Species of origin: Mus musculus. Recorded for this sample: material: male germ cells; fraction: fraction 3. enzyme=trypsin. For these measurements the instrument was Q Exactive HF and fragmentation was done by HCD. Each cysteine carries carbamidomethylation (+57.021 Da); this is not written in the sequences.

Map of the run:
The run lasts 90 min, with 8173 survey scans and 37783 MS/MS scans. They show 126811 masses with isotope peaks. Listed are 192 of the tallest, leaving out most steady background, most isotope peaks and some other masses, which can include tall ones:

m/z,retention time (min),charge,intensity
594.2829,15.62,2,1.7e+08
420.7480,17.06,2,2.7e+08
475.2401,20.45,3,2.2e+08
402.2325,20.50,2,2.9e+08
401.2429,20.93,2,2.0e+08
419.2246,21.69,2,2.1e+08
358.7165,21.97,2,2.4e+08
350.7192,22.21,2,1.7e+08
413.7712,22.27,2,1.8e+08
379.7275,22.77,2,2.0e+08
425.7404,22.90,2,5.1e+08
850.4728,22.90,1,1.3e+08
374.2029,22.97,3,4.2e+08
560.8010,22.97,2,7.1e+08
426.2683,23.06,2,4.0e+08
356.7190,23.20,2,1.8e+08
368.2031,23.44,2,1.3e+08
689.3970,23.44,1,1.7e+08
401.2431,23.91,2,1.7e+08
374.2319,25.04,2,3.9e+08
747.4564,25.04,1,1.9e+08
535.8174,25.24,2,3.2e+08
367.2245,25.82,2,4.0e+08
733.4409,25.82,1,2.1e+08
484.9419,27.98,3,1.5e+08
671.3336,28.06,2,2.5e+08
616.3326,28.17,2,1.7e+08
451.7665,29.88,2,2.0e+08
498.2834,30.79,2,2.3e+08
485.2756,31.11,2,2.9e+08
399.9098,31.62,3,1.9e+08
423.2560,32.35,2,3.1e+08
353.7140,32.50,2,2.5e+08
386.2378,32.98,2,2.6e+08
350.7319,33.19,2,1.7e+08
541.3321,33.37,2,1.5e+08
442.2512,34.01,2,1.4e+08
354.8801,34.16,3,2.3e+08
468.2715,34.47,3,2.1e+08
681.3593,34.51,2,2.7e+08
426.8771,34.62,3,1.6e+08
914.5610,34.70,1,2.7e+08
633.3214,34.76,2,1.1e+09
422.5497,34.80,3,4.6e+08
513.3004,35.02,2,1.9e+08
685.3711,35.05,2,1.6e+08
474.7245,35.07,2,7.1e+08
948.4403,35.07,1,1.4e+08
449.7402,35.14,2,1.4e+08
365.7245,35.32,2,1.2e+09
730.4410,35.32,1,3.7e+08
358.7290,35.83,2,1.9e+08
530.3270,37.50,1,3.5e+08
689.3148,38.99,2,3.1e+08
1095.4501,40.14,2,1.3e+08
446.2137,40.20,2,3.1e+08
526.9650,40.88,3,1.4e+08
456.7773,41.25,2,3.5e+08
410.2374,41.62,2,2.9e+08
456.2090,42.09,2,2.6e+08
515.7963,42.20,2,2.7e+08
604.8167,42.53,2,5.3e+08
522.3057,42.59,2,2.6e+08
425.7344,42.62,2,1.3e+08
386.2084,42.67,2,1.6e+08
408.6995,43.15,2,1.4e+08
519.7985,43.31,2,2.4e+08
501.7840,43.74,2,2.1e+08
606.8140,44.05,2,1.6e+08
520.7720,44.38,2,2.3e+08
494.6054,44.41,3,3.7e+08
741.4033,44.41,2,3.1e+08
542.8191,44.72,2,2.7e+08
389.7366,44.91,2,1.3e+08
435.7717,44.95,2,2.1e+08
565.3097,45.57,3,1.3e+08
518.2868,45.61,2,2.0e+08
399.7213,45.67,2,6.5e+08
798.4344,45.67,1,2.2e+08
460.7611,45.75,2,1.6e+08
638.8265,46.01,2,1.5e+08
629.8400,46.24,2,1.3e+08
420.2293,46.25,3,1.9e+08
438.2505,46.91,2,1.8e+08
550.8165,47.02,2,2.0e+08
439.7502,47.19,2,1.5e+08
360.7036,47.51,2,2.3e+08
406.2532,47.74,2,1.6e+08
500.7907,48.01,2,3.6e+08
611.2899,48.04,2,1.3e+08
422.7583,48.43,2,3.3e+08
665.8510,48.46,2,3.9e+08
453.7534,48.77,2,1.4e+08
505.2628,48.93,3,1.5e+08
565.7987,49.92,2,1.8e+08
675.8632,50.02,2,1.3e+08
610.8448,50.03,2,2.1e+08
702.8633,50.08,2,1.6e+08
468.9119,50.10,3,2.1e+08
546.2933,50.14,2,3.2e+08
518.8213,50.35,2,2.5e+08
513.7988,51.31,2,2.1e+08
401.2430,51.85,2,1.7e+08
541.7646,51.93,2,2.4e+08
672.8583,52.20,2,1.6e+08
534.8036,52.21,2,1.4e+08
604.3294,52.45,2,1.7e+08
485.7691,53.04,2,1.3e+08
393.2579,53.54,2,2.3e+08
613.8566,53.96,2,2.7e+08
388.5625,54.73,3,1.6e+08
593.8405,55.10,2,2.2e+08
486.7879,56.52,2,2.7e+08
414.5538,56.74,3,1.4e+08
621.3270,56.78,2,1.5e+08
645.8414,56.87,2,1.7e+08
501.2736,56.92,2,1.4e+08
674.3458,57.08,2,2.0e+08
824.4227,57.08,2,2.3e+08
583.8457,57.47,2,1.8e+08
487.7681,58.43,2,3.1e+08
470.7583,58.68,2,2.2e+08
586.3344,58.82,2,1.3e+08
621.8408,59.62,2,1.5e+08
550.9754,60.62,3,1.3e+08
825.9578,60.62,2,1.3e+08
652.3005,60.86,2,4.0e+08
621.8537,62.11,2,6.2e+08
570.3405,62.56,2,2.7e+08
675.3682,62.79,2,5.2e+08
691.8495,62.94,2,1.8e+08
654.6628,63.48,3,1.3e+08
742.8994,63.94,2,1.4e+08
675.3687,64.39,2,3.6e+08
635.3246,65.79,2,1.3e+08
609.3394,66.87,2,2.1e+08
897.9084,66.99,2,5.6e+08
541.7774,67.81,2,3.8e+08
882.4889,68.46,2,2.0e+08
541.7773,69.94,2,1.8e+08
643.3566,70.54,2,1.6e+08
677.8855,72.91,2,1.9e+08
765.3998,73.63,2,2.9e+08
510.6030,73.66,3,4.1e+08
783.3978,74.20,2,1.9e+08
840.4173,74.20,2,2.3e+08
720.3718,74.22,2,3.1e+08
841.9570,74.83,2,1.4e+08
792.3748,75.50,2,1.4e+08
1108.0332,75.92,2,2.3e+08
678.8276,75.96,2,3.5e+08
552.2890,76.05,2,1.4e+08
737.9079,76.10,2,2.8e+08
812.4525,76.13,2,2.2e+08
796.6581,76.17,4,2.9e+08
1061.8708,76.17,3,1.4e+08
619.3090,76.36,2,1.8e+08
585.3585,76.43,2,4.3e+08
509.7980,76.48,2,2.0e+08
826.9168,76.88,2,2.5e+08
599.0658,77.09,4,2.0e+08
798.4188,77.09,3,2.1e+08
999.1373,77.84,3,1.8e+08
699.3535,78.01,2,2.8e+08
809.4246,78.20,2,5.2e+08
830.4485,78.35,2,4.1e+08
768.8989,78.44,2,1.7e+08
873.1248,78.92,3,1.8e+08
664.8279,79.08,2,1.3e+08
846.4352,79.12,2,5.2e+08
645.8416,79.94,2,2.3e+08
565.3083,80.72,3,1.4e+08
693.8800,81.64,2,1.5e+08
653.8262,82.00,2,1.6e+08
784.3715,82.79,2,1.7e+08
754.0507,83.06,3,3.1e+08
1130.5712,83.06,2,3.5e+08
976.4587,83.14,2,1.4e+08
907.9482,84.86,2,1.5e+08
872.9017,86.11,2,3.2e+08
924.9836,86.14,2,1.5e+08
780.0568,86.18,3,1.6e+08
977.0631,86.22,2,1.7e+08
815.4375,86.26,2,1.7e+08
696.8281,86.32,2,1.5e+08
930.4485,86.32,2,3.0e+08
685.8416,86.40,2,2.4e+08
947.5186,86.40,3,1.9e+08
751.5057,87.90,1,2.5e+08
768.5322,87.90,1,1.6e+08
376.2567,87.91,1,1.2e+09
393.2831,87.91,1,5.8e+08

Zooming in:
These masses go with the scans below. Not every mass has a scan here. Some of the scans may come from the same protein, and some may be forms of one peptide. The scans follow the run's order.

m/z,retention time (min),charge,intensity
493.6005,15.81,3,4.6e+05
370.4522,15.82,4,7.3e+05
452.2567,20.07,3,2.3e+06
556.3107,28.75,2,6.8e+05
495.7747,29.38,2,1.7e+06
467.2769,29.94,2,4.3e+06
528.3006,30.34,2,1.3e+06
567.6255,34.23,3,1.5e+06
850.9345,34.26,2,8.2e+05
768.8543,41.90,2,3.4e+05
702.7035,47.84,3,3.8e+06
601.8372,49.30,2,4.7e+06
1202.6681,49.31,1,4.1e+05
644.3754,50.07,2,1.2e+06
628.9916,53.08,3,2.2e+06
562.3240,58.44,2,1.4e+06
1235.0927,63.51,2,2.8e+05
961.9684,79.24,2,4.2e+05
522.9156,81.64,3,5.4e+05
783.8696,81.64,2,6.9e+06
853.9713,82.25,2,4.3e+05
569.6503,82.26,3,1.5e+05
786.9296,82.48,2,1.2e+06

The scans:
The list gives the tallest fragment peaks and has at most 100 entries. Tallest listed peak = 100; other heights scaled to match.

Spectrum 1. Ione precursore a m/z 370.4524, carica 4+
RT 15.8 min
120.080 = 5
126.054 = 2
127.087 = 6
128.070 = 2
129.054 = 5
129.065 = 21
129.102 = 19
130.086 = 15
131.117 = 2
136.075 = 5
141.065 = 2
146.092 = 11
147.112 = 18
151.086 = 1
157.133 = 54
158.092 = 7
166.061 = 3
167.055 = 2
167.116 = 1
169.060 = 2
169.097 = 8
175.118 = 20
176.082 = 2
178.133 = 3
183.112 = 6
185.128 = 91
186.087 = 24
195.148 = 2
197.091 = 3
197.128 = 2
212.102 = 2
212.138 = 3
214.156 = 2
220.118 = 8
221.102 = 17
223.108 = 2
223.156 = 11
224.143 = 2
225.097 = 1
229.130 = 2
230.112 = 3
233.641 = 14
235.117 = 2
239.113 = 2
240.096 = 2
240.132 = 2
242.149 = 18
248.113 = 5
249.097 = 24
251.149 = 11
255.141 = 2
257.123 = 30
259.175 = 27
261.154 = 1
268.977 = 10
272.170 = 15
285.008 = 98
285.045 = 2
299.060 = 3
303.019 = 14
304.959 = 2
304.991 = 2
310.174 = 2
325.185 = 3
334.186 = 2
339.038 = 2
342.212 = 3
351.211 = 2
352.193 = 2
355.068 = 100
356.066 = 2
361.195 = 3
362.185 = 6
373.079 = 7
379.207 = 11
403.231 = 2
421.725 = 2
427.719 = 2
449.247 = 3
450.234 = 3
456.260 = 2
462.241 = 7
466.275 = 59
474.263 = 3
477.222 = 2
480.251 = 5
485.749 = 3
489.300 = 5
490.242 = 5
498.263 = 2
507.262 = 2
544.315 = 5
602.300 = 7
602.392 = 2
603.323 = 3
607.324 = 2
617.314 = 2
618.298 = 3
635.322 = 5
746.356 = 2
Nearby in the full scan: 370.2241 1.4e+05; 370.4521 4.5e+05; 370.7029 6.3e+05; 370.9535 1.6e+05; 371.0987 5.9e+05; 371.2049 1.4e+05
Marked peaks: 158.092 = y1-NH3, 175.118 = y1, 214.156 = a2, 233.641 = y4²⁺, 242.149 = b2, 255.141 = y2-NH3, 272.170 = y2, 351.211 = a3, 352.193 = y3-NH3, 361.195 = b3-H2O, 379.207 = b3, 449.247 = y4-NH3, 466.275 = y4, 485.749 = y8-NH3²⁺, 498.263 = b8-H2O²⁺, 507.262 = b8²⁺, 603.323 = b5-NH3
Assignment: LQHIQQQHPPPR (confidence 0.90)

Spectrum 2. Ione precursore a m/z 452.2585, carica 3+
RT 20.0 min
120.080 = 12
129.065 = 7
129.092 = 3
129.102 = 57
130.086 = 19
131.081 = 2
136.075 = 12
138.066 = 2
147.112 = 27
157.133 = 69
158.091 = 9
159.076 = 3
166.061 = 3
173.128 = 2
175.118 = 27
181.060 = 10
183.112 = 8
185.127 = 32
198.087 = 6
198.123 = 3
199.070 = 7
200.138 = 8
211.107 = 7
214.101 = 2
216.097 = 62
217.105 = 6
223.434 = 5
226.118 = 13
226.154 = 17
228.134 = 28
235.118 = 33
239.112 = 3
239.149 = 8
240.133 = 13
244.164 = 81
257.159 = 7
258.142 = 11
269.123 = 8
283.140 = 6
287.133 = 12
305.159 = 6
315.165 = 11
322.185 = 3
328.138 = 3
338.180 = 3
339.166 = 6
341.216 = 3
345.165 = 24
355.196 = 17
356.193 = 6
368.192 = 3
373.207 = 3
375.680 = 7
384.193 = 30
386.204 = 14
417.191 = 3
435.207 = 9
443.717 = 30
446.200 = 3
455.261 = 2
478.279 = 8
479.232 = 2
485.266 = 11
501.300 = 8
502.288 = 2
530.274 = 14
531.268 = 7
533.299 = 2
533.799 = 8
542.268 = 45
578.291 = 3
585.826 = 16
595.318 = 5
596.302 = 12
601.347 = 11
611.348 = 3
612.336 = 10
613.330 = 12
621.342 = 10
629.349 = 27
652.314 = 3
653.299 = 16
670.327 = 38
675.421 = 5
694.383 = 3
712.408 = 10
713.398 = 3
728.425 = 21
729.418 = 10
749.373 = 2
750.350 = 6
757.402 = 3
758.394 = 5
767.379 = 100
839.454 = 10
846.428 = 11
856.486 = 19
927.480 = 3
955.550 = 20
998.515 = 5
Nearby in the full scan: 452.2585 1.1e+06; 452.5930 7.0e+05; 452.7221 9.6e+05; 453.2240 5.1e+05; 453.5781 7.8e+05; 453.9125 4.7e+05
Marked peaks: 129.102 = y1-H2O, 130.086 = y1-NH3, 147.112 = y1, 157.133 = a2, 185.127 = b2, 226.154 = y2-H2O, 244.164 = y2, 269.123 = int(ASQ-H2O), 287.133 = int(ASQ), 315.165 = int(SQV), 355.196 = y3-H2O, 356.193 = int(QVQ), 368.192 = int(QKE-H2O), 373.207 = y3, 386.204 = int(QKE), 455.261 = int(QVQV), 478.279 = y8²⁺, 485.266 = int(VQKE), 501.300 = y4, 533.299 = y9-H2O²⁺, 533.799 = y9-NH3²⁺, 585.826 = y10²⁺, 611.348 = y5-H2O, 612.336 = y5-NH3, 621.342 = y11²⁺, 728.425 = y6, 839.454 = y7-NH3, 856.486 = y7, 955.550 = y8
Assignment: LASQVQVQKEPK (confidence 0.99)

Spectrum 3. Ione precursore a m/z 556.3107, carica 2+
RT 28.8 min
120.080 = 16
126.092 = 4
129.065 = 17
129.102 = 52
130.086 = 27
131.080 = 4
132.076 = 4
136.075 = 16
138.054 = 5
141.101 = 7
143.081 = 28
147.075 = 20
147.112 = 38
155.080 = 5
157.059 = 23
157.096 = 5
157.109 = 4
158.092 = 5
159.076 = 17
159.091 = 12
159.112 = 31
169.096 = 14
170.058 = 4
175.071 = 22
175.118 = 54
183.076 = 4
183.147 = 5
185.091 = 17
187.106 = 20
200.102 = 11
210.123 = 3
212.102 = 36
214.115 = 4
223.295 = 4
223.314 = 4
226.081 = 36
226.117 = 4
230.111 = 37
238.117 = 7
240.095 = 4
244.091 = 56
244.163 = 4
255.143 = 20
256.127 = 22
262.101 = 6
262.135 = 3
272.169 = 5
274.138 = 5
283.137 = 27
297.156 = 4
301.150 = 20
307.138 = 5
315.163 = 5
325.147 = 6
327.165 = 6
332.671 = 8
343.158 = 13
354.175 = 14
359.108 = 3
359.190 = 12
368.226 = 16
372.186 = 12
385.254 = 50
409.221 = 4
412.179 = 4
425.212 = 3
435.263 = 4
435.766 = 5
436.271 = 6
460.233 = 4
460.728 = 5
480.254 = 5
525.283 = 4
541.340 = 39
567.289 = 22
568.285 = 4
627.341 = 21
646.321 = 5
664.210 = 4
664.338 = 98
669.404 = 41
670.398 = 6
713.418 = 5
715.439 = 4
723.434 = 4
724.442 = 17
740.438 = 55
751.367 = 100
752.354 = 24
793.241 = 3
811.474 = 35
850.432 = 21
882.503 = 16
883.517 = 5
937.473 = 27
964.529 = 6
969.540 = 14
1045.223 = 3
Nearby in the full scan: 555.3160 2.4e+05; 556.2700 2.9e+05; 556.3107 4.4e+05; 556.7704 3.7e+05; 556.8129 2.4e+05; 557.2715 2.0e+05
Marked peaks: 143.081 = b2, 157.109 = y1-H2O, 158.092 = y1-NH3, 175.118 = y1, 212.102 = b3-H2O, 230.111 = b3, 283.137 = b4-H2O, 301.150 = b4, 354.175 = b5-H2O, 368.226 = y3-NH3, 372.186 = b5, 385.254 = y3, 425.212 = b6-H2O, 541.340 = y5, 669.404 = y6, 740.438 = y7, 811.474 = y8, 882.503 = y9, 969.540 = y10
Assignment: AASAAAQGVPLR (confidence 0.99)
Probably co-isolated: SSSVSPSASFR, charge 2, m/z 556.27; its peaks: 175.071 = b2, 262.101 = b3, 480.254 = y4, 567.289 = y5, 664.338 = y6, 751.367 = y7, 850.432 = y8, 937.473 = y9

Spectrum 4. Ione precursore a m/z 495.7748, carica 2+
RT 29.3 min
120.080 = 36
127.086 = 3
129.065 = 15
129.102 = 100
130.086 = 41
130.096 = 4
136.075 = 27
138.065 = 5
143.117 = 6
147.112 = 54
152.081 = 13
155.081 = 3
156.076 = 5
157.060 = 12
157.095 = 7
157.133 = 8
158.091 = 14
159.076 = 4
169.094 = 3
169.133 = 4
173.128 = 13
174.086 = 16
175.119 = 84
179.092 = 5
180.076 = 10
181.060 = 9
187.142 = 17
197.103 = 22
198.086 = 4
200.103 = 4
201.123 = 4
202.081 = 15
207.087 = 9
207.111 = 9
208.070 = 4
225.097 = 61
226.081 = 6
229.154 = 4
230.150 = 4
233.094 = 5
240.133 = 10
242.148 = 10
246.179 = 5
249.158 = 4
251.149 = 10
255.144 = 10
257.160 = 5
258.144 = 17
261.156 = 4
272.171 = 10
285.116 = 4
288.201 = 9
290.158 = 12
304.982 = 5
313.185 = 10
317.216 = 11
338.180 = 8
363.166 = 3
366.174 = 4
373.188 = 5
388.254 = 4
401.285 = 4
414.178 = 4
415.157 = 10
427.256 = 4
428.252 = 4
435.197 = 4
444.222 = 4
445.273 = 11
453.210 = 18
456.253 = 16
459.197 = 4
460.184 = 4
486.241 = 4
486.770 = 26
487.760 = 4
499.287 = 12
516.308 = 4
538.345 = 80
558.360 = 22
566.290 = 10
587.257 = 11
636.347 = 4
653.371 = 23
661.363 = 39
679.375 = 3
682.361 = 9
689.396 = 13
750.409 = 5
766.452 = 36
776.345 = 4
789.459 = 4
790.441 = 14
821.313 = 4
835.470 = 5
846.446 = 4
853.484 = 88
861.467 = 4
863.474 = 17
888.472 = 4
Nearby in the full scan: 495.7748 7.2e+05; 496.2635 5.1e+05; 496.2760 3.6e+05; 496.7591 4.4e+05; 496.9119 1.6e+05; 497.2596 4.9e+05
Marked peaks: 158.091 = y1-NH3, 175.119 = y1, 197.103 = a2, 207.087 = b2-H2O, 225.097 = b2, 288.201 = y2, 338.180 = b3, 366.174 = int(LDH), 401.285 = y3, 435.197 = b4-H2O, 453.210 = b4, 486.770 = precursor-H2O²⁺, 538.345 = y4, 636.347 = y5-NH3, 653.371 = y5, 766.452 = y6, 835.470 = y7-H2O, 853.484 = y7
Assignment: HSLDHLLR (confidence 0.99)

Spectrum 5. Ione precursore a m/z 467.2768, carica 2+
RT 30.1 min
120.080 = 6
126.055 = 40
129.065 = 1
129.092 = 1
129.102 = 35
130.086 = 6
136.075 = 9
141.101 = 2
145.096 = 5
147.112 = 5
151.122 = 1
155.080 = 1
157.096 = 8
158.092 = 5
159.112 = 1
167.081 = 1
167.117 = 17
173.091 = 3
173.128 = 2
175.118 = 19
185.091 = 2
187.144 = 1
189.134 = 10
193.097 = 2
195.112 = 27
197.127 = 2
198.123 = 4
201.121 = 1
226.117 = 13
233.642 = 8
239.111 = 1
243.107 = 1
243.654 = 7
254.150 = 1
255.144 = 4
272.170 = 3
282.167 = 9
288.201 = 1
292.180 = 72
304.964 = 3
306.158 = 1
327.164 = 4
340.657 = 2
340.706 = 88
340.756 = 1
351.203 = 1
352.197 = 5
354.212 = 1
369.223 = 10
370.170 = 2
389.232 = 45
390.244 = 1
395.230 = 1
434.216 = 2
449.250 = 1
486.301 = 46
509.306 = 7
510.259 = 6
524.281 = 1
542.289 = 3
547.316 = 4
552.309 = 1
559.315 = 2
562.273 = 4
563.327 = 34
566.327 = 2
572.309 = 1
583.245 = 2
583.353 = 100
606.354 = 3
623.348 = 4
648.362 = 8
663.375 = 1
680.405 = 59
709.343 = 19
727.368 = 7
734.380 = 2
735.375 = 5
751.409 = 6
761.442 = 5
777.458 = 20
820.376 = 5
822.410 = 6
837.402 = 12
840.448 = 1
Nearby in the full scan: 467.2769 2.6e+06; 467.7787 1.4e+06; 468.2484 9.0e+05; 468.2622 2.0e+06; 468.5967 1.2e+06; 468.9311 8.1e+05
Marked peaks: 129.102 = a2, 157.096 = b2, 167.117 = int(PP-CO), 173.128 = int(TV-CO), 189.134 = y1, 195.112 = int(PP), 197.127 = int(VP), 201.121 = int(TV), 243.654 = y4²⁺, 254.150 = b3, 288.201 = y2, 292.180 = y5²⁺, 340.706 = y6²⁺, 351.203 = b4, 389.232 = y7²⁺, 395.230 = int(PPTV), 486.301 = y4, 566.327 = y5-NH3, 583.353 = y5, 663.375 = y6-NH3, 680.405 = y6, 777.458 = y7
Assignment: GVPPPPTVR(me) (confidence 0.40)

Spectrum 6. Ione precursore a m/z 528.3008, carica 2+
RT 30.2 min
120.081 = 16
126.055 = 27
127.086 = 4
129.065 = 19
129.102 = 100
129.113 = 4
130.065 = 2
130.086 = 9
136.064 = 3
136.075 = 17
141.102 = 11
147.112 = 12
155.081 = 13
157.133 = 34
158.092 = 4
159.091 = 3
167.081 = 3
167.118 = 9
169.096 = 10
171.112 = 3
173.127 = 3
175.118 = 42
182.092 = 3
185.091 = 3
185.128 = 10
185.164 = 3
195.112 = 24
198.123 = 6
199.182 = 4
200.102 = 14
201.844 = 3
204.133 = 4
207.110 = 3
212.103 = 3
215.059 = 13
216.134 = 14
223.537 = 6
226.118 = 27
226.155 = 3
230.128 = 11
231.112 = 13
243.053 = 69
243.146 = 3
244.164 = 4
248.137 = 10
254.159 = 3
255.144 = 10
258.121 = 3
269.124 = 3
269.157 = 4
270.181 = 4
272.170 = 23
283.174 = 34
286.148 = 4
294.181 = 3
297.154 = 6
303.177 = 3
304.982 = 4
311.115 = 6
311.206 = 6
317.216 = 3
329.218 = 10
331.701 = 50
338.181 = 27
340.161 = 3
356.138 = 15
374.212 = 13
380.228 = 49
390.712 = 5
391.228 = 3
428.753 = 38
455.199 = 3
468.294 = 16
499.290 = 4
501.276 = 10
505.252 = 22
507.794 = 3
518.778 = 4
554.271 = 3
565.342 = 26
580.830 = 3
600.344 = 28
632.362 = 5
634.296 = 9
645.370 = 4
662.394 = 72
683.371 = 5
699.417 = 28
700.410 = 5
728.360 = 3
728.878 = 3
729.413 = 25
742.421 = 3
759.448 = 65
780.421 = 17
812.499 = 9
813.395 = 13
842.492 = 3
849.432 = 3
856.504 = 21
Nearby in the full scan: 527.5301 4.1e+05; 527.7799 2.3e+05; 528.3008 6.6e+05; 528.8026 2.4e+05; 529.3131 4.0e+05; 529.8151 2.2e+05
Marked peaks: 129.065 = b2, 129.113 = immonium R, 158.092 = y1-NH3, 175.118 = y1, 182.092 = b3-H2O, 200.102 = b3, 254.159 = y2-H2O, 255.144 = y2-NH3, 269.157 = a4, 272.170 = y2, 283.174 = y5²⁺, 294.181 = int(PPV), 297.154 = b4, 331.701 = y6²⁺, 380.228 = y7²⁺, 428.753 = y8²⁺, 468.294 = y4, 565.342 = y5, 645.370 = y6-NH3, 662.394 = y6, 742.421 = y7-NH3, 759.448 = y7, 856.504 = y8
Assignment: GAAPPPPPVPR (confidence 0.99)

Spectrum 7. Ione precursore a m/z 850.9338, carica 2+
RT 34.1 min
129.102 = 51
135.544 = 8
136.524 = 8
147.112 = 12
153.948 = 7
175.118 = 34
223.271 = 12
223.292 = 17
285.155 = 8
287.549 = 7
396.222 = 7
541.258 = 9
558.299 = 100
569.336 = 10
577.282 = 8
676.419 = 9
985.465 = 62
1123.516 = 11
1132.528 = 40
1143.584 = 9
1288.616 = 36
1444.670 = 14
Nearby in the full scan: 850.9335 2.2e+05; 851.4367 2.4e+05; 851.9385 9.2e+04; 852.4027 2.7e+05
Marked peaks: 175.118 = y1, 285.155 = int(QGV), 396.222 = b4-NH3, 558.299 = y5, 569.336 = b6, 985.465 = y9, 1132.528 = y10, 1143.584 = b11, 1288.616 = y12
Assignment: KQGVGVFPSQDPAQSR (confidence 0.90)

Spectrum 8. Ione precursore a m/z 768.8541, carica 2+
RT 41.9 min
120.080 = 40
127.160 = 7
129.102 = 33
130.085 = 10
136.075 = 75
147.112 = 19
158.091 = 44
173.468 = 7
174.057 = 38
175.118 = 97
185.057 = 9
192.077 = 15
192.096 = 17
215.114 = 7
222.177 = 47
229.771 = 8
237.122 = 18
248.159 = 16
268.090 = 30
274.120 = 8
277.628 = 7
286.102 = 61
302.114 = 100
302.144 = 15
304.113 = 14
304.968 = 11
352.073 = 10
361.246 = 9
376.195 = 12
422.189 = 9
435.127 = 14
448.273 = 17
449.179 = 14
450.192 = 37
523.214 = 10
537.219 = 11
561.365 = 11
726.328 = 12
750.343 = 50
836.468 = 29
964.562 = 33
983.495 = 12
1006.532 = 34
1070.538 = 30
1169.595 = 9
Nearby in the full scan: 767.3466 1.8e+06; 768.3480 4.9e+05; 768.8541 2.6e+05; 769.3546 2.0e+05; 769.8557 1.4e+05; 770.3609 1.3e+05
Marked peaks: 129.102 = y1-H2O, 130.085 = y1-NH3, 136.075 = immonium Y, 147.112 = y1, 185.057 = b2-H2O, 248.159 = y2, 286.102 = b3-H2O, 304.113 = b3, 361.246 = y3, 448.273 = y4, 561.365 = y5, 836.468 = y8, 983.495 = y9, 1006.532 = y10-CH4SO, 1070.538 = y10, 1169.595 = y11-CH4SO
Assignment: DSTYSM(ox)SSTLSLTK (confidence 0.99)

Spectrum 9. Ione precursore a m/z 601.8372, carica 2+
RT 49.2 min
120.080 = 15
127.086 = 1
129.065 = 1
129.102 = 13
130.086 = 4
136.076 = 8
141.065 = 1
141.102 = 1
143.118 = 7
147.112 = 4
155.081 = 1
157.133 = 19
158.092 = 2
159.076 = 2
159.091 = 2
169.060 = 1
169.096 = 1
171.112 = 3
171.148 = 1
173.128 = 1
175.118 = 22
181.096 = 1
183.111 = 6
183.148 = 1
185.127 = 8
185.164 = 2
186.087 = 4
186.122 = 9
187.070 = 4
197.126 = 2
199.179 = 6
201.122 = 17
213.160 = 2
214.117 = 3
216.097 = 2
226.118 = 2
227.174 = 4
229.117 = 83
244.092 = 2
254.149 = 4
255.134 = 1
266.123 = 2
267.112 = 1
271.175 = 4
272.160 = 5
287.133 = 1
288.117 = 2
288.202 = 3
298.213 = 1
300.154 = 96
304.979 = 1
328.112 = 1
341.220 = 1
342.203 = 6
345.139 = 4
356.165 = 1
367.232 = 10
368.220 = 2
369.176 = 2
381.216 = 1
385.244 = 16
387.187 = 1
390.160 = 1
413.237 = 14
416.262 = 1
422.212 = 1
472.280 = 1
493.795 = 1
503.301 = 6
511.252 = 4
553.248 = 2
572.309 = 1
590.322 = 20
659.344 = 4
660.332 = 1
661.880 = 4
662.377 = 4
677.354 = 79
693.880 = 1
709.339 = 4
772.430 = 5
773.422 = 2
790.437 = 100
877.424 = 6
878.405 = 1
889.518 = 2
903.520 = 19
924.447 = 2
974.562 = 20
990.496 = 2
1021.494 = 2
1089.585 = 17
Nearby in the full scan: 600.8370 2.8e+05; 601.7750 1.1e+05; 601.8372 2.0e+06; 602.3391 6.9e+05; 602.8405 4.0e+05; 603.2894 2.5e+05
Marked peaks: 157.133 = int(AI-CO), 158.092 = y1-NH3, 159.076 = int(DA-CO), 175.118 = y1, 185.127 = int(AI), 187.070 = int(DA), 199.179 = int(IL-CO), 201.122 = a2, 216.097 = int(SQ), 227.174 = int(IL), 229.117 = b2, 271.175 = y2-NH3, 272.160 = a3, 288.202 = y2, 298.213 = int(AIL), 300.154 = b3, 385.244 = a4, 390.160 = int(SSSQ), 413.237 = b4, 416.262 = y3, 572.309 = y5-H2O, 590.322 = y5, 659.344 = y6-H2O, 660.332 = y6-NH3, 677.354 = y6, 772.430 = y7-H2O, 790.437 = y7, 903.520 = y8, 974.562 = y9, 1089.585 = y10
Assignment: IDAILSSSQIR (confidence 0.99)

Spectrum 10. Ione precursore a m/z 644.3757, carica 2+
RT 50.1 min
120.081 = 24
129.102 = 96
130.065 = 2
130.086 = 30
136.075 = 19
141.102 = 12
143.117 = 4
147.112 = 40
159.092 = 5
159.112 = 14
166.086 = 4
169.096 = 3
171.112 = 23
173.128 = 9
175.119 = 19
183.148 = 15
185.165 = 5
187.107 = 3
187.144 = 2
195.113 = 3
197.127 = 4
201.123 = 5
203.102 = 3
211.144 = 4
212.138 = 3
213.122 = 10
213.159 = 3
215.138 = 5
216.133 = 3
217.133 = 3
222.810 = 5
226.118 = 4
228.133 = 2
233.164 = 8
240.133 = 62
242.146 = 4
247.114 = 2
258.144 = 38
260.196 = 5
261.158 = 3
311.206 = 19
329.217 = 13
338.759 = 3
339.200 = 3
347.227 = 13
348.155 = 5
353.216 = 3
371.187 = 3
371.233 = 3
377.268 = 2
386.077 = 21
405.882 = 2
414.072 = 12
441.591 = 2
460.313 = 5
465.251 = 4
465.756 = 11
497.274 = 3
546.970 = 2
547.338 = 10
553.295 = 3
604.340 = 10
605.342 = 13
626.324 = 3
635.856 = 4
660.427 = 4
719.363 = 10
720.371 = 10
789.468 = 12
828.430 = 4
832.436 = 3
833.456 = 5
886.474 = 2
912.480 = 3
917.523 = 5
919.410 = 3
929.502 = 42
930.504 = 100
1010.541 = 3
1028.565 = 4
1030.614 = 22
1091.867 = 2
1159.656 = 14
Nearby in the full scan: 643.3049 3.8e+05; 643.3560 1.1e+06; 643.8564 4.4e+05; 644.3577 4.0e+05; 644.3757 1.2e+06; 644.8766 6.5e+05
Marked peaks: 129.102 = y1-H2O, 130.086 = y1-NH3, 147.112 = y1, 240.133 = b2-H2O, 258.144 = b2, 260.196 = y2, 329.217 = y3-H2O, 347.227 = y3, 353.216 = b3-H2O, 371.233 = b3, 460.313 = y4, 547.338 = y5, 635.856 = precursor-NH3²⁺, 660.427 = y6, 789.468 = y7, 828.430 = b7, 917.523 = y8, 1010.541 = b9-H2O, 1028.565 = b9, 1030.614 = y9, 1159.656 = y10
Assignment: KELQELSLSIK (confidence 0.99)

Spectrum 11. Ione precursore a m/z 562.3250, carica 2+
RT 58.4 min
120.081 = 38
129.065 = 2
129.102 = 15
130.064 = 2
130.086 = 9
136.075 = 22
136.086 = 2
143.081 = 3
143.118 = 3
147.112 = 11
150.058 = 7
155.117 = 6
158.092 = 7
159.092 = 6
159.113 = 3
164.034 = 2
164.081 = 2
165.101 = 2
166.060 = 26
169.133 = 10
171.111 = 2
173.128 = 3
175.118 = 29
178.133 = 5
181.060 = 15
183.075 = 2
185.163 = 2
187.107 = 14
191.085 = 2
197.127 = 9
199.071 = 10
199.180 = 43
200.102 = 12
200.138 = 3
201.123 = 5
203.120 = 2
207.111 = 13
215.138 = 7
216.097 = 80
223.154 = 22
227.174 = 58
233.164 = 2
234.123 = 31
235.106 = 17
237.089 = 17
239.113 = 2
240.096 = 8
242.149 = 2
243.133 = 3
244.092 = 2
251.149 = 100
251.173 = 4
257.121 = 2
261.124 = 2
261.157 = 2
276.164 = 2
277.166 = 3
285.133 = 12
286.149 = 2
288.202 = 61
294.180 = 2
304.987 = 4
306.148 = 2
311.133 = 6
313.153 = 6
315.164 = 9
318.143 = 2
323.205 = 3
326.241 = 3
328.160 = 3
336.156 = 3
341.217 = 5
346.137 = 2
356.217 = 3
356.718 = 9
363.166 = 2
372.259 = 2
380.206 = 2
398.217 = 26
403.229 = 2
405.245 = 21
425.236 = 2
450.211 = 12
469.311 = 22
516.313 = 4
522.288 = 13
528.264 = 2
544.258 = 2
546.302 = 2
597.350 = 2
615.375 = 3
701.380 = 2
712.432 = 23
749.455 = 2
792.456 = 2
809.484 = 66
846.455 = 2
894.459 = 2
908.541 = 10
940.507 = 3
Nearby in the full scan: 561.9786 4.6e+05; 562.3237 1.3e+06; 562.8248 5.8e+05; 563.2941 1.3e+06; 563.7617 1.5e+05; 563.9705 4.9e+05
Marked peaks: 158.092 = y1-NH3, 175.118 = y1, 199.071 = b2-NH3, 216.097 = b2, 288.202 = y2, 294.180 = int(VPP), 315.164 = b3, 356.718 = y6²⁺, 403.229 = y3, 405.245 = y7²⁺, 425.236 = int(PVLD), 516.313 = y4, 522.288 = int(PPVLD), 615.375 = y5, 712.432 = y6, 792.456 = y7-NH3, 809.484 = y7, 908.541 = y8
Assignment: SQVPPVLDIR (confidence 0.99)

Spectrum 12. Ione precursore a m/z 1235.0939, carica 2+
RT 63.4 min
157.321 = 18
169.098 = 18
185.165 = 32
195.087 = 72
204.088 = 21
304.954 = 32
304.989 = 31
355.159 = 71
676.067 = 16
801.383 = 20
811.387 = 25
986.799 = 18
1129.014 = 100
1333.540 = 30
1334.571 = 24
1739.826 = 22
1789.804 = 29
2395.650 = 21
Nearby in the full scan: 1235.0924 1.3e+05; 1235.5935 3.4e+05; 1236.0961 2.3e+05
Marked peaks: -
Assignment: no confident match

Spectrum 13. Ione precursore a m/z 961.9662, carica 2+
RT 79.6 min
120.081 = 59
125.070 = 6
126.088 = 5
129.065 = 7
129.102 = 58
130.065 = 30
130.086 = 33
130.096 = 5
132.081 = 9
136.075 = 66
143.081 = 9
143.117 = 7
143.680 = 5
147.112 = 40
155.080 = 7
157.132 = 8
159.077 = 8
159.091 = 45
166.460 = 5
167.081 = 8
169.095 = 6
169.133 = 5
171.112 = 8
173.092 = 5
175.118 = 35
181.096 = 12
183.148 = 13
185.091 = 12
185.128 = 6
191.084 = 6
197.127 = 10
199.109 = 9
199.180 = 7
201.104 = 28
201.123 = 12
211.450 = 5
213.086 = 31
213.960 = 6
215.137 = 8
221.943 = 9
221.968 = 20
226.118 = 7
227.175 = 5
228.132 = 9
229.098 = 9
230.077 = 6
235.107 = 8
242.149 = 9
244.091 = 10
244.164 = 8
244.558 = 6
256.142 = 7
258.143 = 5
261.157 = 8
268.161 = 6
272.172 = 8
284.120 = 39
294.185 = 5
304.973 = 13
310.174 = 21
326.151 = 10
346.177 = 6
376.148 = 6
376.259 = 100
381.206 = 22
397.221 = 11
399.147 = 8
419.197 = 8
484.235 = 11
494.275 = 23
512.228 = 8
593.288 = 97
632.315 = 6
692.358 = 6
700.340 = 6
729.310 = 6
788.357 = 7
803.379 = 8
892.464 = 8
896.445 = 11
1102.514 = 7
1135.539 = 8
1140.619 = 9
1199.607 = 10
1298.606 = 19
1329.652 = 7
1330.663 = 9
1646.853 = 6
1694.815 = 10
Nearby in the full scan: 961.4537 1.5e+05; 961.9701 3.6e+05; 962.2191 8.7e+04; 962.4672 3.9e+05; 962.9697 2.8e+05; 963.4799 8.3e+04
Marked peaks: 129.102 = y1-H2O, 130.086 = y1-NH3, 136.075 = immonium Y, 147.112 = y1, 159.091 = immonium W, 201.104 = a2, 229.098 = b2, 284.120 = int(PDA), 310.174 = y2, 326.151 = b3, 381.206 = y3, 397.221 = int(PWI), 484.235 = a4, 494.275 = int(PPWI), 512.228 = b4, 593.288 = y5, 692.358 = y6, 892.464 = y8, 896.445 = y15²⁺, 1135.539 = y10, 1298.606 = y11, 1330.663 = b11, 1694.815 = y14
Assignment: MPPWIYNESLVPDAYK (confidence 0.99)

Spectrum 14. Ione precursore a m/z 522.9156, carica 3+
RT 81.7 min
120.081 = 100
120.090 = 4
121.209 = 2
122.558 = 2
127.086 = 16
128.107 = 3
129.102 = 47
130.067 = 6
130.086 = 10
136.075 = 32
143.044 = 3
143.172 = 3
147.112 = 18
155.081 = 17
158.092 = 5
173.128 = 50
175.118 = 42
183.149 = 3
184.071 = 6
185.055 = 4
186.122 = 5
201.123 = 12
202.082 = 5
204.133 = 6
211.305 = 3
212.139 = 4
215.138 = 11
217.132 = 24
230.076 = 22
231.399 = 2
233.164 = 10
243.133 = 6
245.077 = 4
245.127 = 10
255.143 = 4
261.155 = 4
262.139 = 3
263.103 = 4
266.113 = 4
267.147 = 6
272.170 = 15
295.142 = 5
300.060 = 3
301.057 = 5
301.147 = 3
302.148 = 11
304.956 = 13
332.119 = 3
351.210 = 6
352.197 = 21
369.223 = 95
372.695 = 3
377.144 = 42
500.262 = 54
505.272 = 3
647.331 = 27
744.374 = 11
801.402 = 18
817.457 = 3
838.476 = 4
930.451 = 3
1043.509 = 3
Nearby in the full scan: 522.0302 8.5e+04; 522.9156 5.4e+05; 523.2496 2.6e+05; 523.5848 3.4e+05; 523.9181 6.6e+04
Marked peaks: 120.081 = immonium F, 127.086 = int(GP-CO), 155.081 = int(GP), 158.092 = y1-NH3, 175.118 = y1, 202.082 = a2, 215.138 = int(LE-CO), 217.132 = int(PF-CO), 230.076 = b2, 243.133 = int(LE), 245.127 = int(PF), 255.143 = y2-NH3, 263.103 = int(DF), 267.147 = int(FF-CO), 272.170 = y2, 295.142 = int(FF), 302.148 = int(GPF), 351.210 = y3-H2O, 352.197 = y3-NH3, 369.223 = y3, 372.695 = y6²⁺, 377.144 = b3, 500.262 = y4, 647.331 = y5, 801.402 = y7, 930.451 = y8
Assignment: NDFFLEGPFMPPR (confidence 0.99)

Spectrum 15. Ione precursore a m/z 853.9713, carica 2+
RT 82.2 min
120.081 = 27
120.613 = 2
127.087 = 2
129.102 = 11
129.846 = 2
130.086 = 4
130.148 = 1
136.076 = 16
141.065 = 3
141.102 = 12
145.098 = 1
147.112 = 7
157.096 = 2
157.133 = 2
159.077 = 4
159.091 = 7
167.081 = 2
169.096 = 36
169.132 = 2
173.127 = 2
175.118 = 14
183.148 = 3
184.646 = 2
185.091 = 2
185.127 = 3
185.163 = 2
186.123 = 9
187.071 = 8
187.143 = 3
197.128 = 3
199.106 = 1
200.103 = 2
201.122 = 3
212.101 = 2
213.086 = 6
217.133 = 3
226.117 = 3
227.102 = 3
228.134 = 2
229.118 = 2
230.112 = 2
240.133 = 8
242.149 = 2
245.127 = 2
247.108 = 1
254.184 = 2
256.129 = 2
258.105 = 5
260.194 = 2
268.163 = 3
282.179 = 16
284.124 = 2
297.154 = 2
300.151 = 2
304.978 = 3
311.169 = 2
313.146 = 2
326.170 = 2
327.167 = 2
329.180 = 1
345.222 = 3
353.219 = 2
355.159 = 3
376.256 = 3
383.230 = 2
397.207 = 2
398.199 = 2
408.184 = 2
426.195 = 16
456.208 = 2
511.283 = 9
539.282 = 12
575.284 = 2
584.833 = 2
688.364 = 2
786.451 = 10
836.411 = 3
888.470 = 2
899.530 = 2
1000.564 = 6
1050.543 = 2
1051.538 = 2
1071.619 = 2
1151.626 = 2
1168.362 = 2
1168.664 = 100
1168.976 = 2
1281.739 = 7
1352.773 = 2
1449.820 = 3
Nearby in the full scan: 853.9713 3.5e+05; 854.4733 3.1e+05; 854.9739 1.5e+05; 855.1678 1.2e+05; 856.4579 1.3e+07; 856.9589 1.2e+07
Marked peaks: 141.102 = int(AP-CO), 157.133 = int(AL-CO), 159.077 = a2, 169.096 = int(AP), 175.118 = y1, 185.127 = int(AL), 187.071 = b2, 230.112 = a3, 240.133 = int(AAP), 242.149 = int(QL), 258.105 = b3, 282.179 = int(PAL), 311.169 = int(AAPA), 327.167 = a4, 353.219 = int(APAL), 355.159 = b4, 383.230 = int(LPAT), 398.199 = a5, 408.184 = b5-H2O, 426.195 = b5, 511.283 = a6, 539.282 = b6, 584.833 = y11²⁺, 786.451 = y7, 899.530 = y8, 1000.564 = y9, 1071.619 = y10, 1151.626 = y11-NH3, 1168.664 = y11, 1281.739 = y12, 1352.773 = y13, 1449.820 = y14
Assignment: N(deam)AAPALPATLGALEQLR (confidence 0.98)

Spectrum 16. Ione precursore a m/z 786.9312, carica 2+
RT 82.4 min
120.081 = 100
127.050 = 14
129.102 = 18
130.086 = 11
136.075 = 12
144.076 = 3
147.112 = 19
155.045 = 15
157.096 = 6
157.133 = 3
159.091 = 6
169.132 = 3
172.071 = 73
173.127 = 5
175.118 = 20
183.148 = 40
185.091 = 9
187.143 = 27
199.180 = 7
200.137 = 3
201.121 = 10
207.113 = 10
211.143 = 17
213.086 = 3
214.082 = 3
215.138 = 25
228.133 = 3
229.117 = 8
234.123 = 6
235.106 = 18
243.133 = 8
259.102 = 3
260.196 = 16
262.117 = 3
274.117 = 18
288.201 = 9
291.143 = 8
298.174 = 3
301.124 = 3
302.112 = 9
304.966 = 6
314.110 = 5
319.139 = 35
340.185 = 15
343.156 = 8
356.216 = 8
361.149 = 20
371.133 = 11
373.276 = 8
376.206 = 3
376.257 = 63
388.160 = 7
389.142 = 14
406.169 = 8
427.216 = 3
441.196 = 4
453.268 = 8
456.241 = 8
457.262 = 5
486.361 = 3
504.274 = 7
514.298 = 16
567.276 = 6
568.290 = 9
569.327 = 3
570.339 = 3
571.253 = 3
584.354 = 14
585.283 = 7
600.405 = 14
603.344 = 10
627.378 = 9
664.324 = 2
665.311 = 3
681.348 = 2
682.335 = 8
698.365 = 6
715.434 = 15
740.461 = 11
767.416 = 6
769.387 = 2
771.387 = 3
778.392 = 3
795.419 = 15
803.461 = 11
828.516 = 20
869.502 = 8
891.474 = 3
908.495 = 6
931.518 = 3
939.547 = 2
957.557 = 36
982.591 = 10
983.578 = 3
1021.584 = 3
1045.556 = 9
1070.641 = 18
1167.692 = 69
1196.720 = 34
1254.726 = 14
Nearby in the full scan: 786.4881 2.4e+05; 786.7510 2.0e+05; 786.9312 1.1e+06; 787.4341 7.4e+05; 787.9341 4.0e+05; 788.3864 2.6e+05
Marked peaks: 120.081 = immonium F, 129.102 = y1-H2O, 130.086 = y1-NH3, 144.076 = a2, 147.112 = y1, 155.045 = b2-NH3, 157.096 = int(SP-CO), 172.071 = b2, 183.148 = int(PI-CO), 185.091 = int(SP), 200.137 = int(NL-CO), 201.121 = int(LD-CO), 207.113 = int(FS-CO), 211.143 = int(PI), 215.138 = int(IE-CO), 228.133 = int(NL), 229.117 = int(LD), 234.123 = int(NF-CO), 235.106 = int(FS), 243.133 = int(IE), 260.196 = y2, 262.117 = int(NF), 291.143 = a3, 298.174 = int(SPI), 302.112 = b3-NH3, 319.139 = b3, 340.185 = int(PIE), 356.216 = int(IEL), 373.276 = y3, 388.160 = b4-H2O, 389.142 = b4-NH3, 406.169 = b4, 427.216 = int(SPIE), 453.268 = int(PIEL), 456.241 = int(LDNL), 486.361 = y4, 584.354 = y10²⁺, 600.405 = y5, 682.335 = int(PIELDN), 715.434 = y6, 828.516 = y7, 939.547 = y8-H2O, 957.557 = y8, 1070.641 = y9, 1167.692 = y10, 1254.726 = y11
Assignment: GNFSPIELDNLLLK (confidence 0.99)

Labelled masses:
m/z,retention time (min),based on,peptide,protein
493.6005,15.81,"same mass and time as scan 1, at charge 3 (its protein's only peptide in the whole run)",LQHIQQQHPPPR,a variant or close relative of Trim24 (rests on one peptide)
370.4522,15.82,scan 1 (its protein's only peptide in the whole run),LQHIQQQHPPPR,a variant or close relative of Trim24 (rests on one peptide)
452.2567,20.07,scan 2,LASQVQVQKEPK,Exosc10
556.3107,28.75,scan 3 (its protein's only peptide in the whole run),AASAAAQGVPLR,Wbp2nl (rests on one peptide)
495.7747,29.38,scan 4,HSLDHLLR,Exosc10
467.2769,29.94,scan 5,GVPPPPTVR(me) (only a guess),"Khdrbs1, if the peptide is right"
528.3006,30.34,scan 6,GAAPPPPPVPR,Khdrbs1
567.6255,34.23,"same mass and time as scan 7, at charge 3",KQGVGVFPSQDPAQSR,a variant or close relative of Synrg
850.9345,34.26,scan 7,KQGVGVFPSQDPAQSR,a variant or close relative of Synrg
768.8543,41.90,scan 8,DSTYSM(ox)SSTLSLTK,-
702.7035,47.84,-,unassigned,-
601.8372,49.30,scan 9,IDAILSSSQIR,Vipas39
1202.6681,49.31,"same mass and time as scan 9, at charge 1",IDAILSSSQIR,Vipas39
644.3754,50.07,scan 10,KELQELSLSIK,Ufl1
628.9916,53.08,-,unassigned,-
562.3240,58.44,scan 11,SQVPPVLDIR,Cdan1
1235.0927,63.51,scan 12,unassigned,-
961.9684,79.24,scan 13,MPPWIYNESLVPDAYK,Synrg
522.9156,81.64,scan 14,NDFFLEGPFMPPR,a variant or close relative of Eif4g2
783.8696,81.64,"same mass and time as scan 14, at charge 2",NDFFLEGPFMPPR,a variant or close relative of Eif4g2
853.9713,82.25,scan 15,N(deam)AAPALPATLGALEQLR,Colgalt1
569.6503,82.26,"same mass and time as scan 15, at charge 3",N(deam)AAPALPATLGALEQLR,Colgalt1
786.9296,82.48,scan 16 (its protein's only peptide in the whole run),GNFSPIELDNLLLK,Arhgap29 (rests on one peptide)

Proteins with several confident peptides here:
- Scans 2 and 4: 2 peptides of Exosome complex component 10 (Exosc10, P56960). These scans cover residues 401-408 and 726-737 of its 887 residues.
- Scans 7 and 13: 2 peptides of Synergin gamma (Synrg, Q5SV85) or of its close relatives.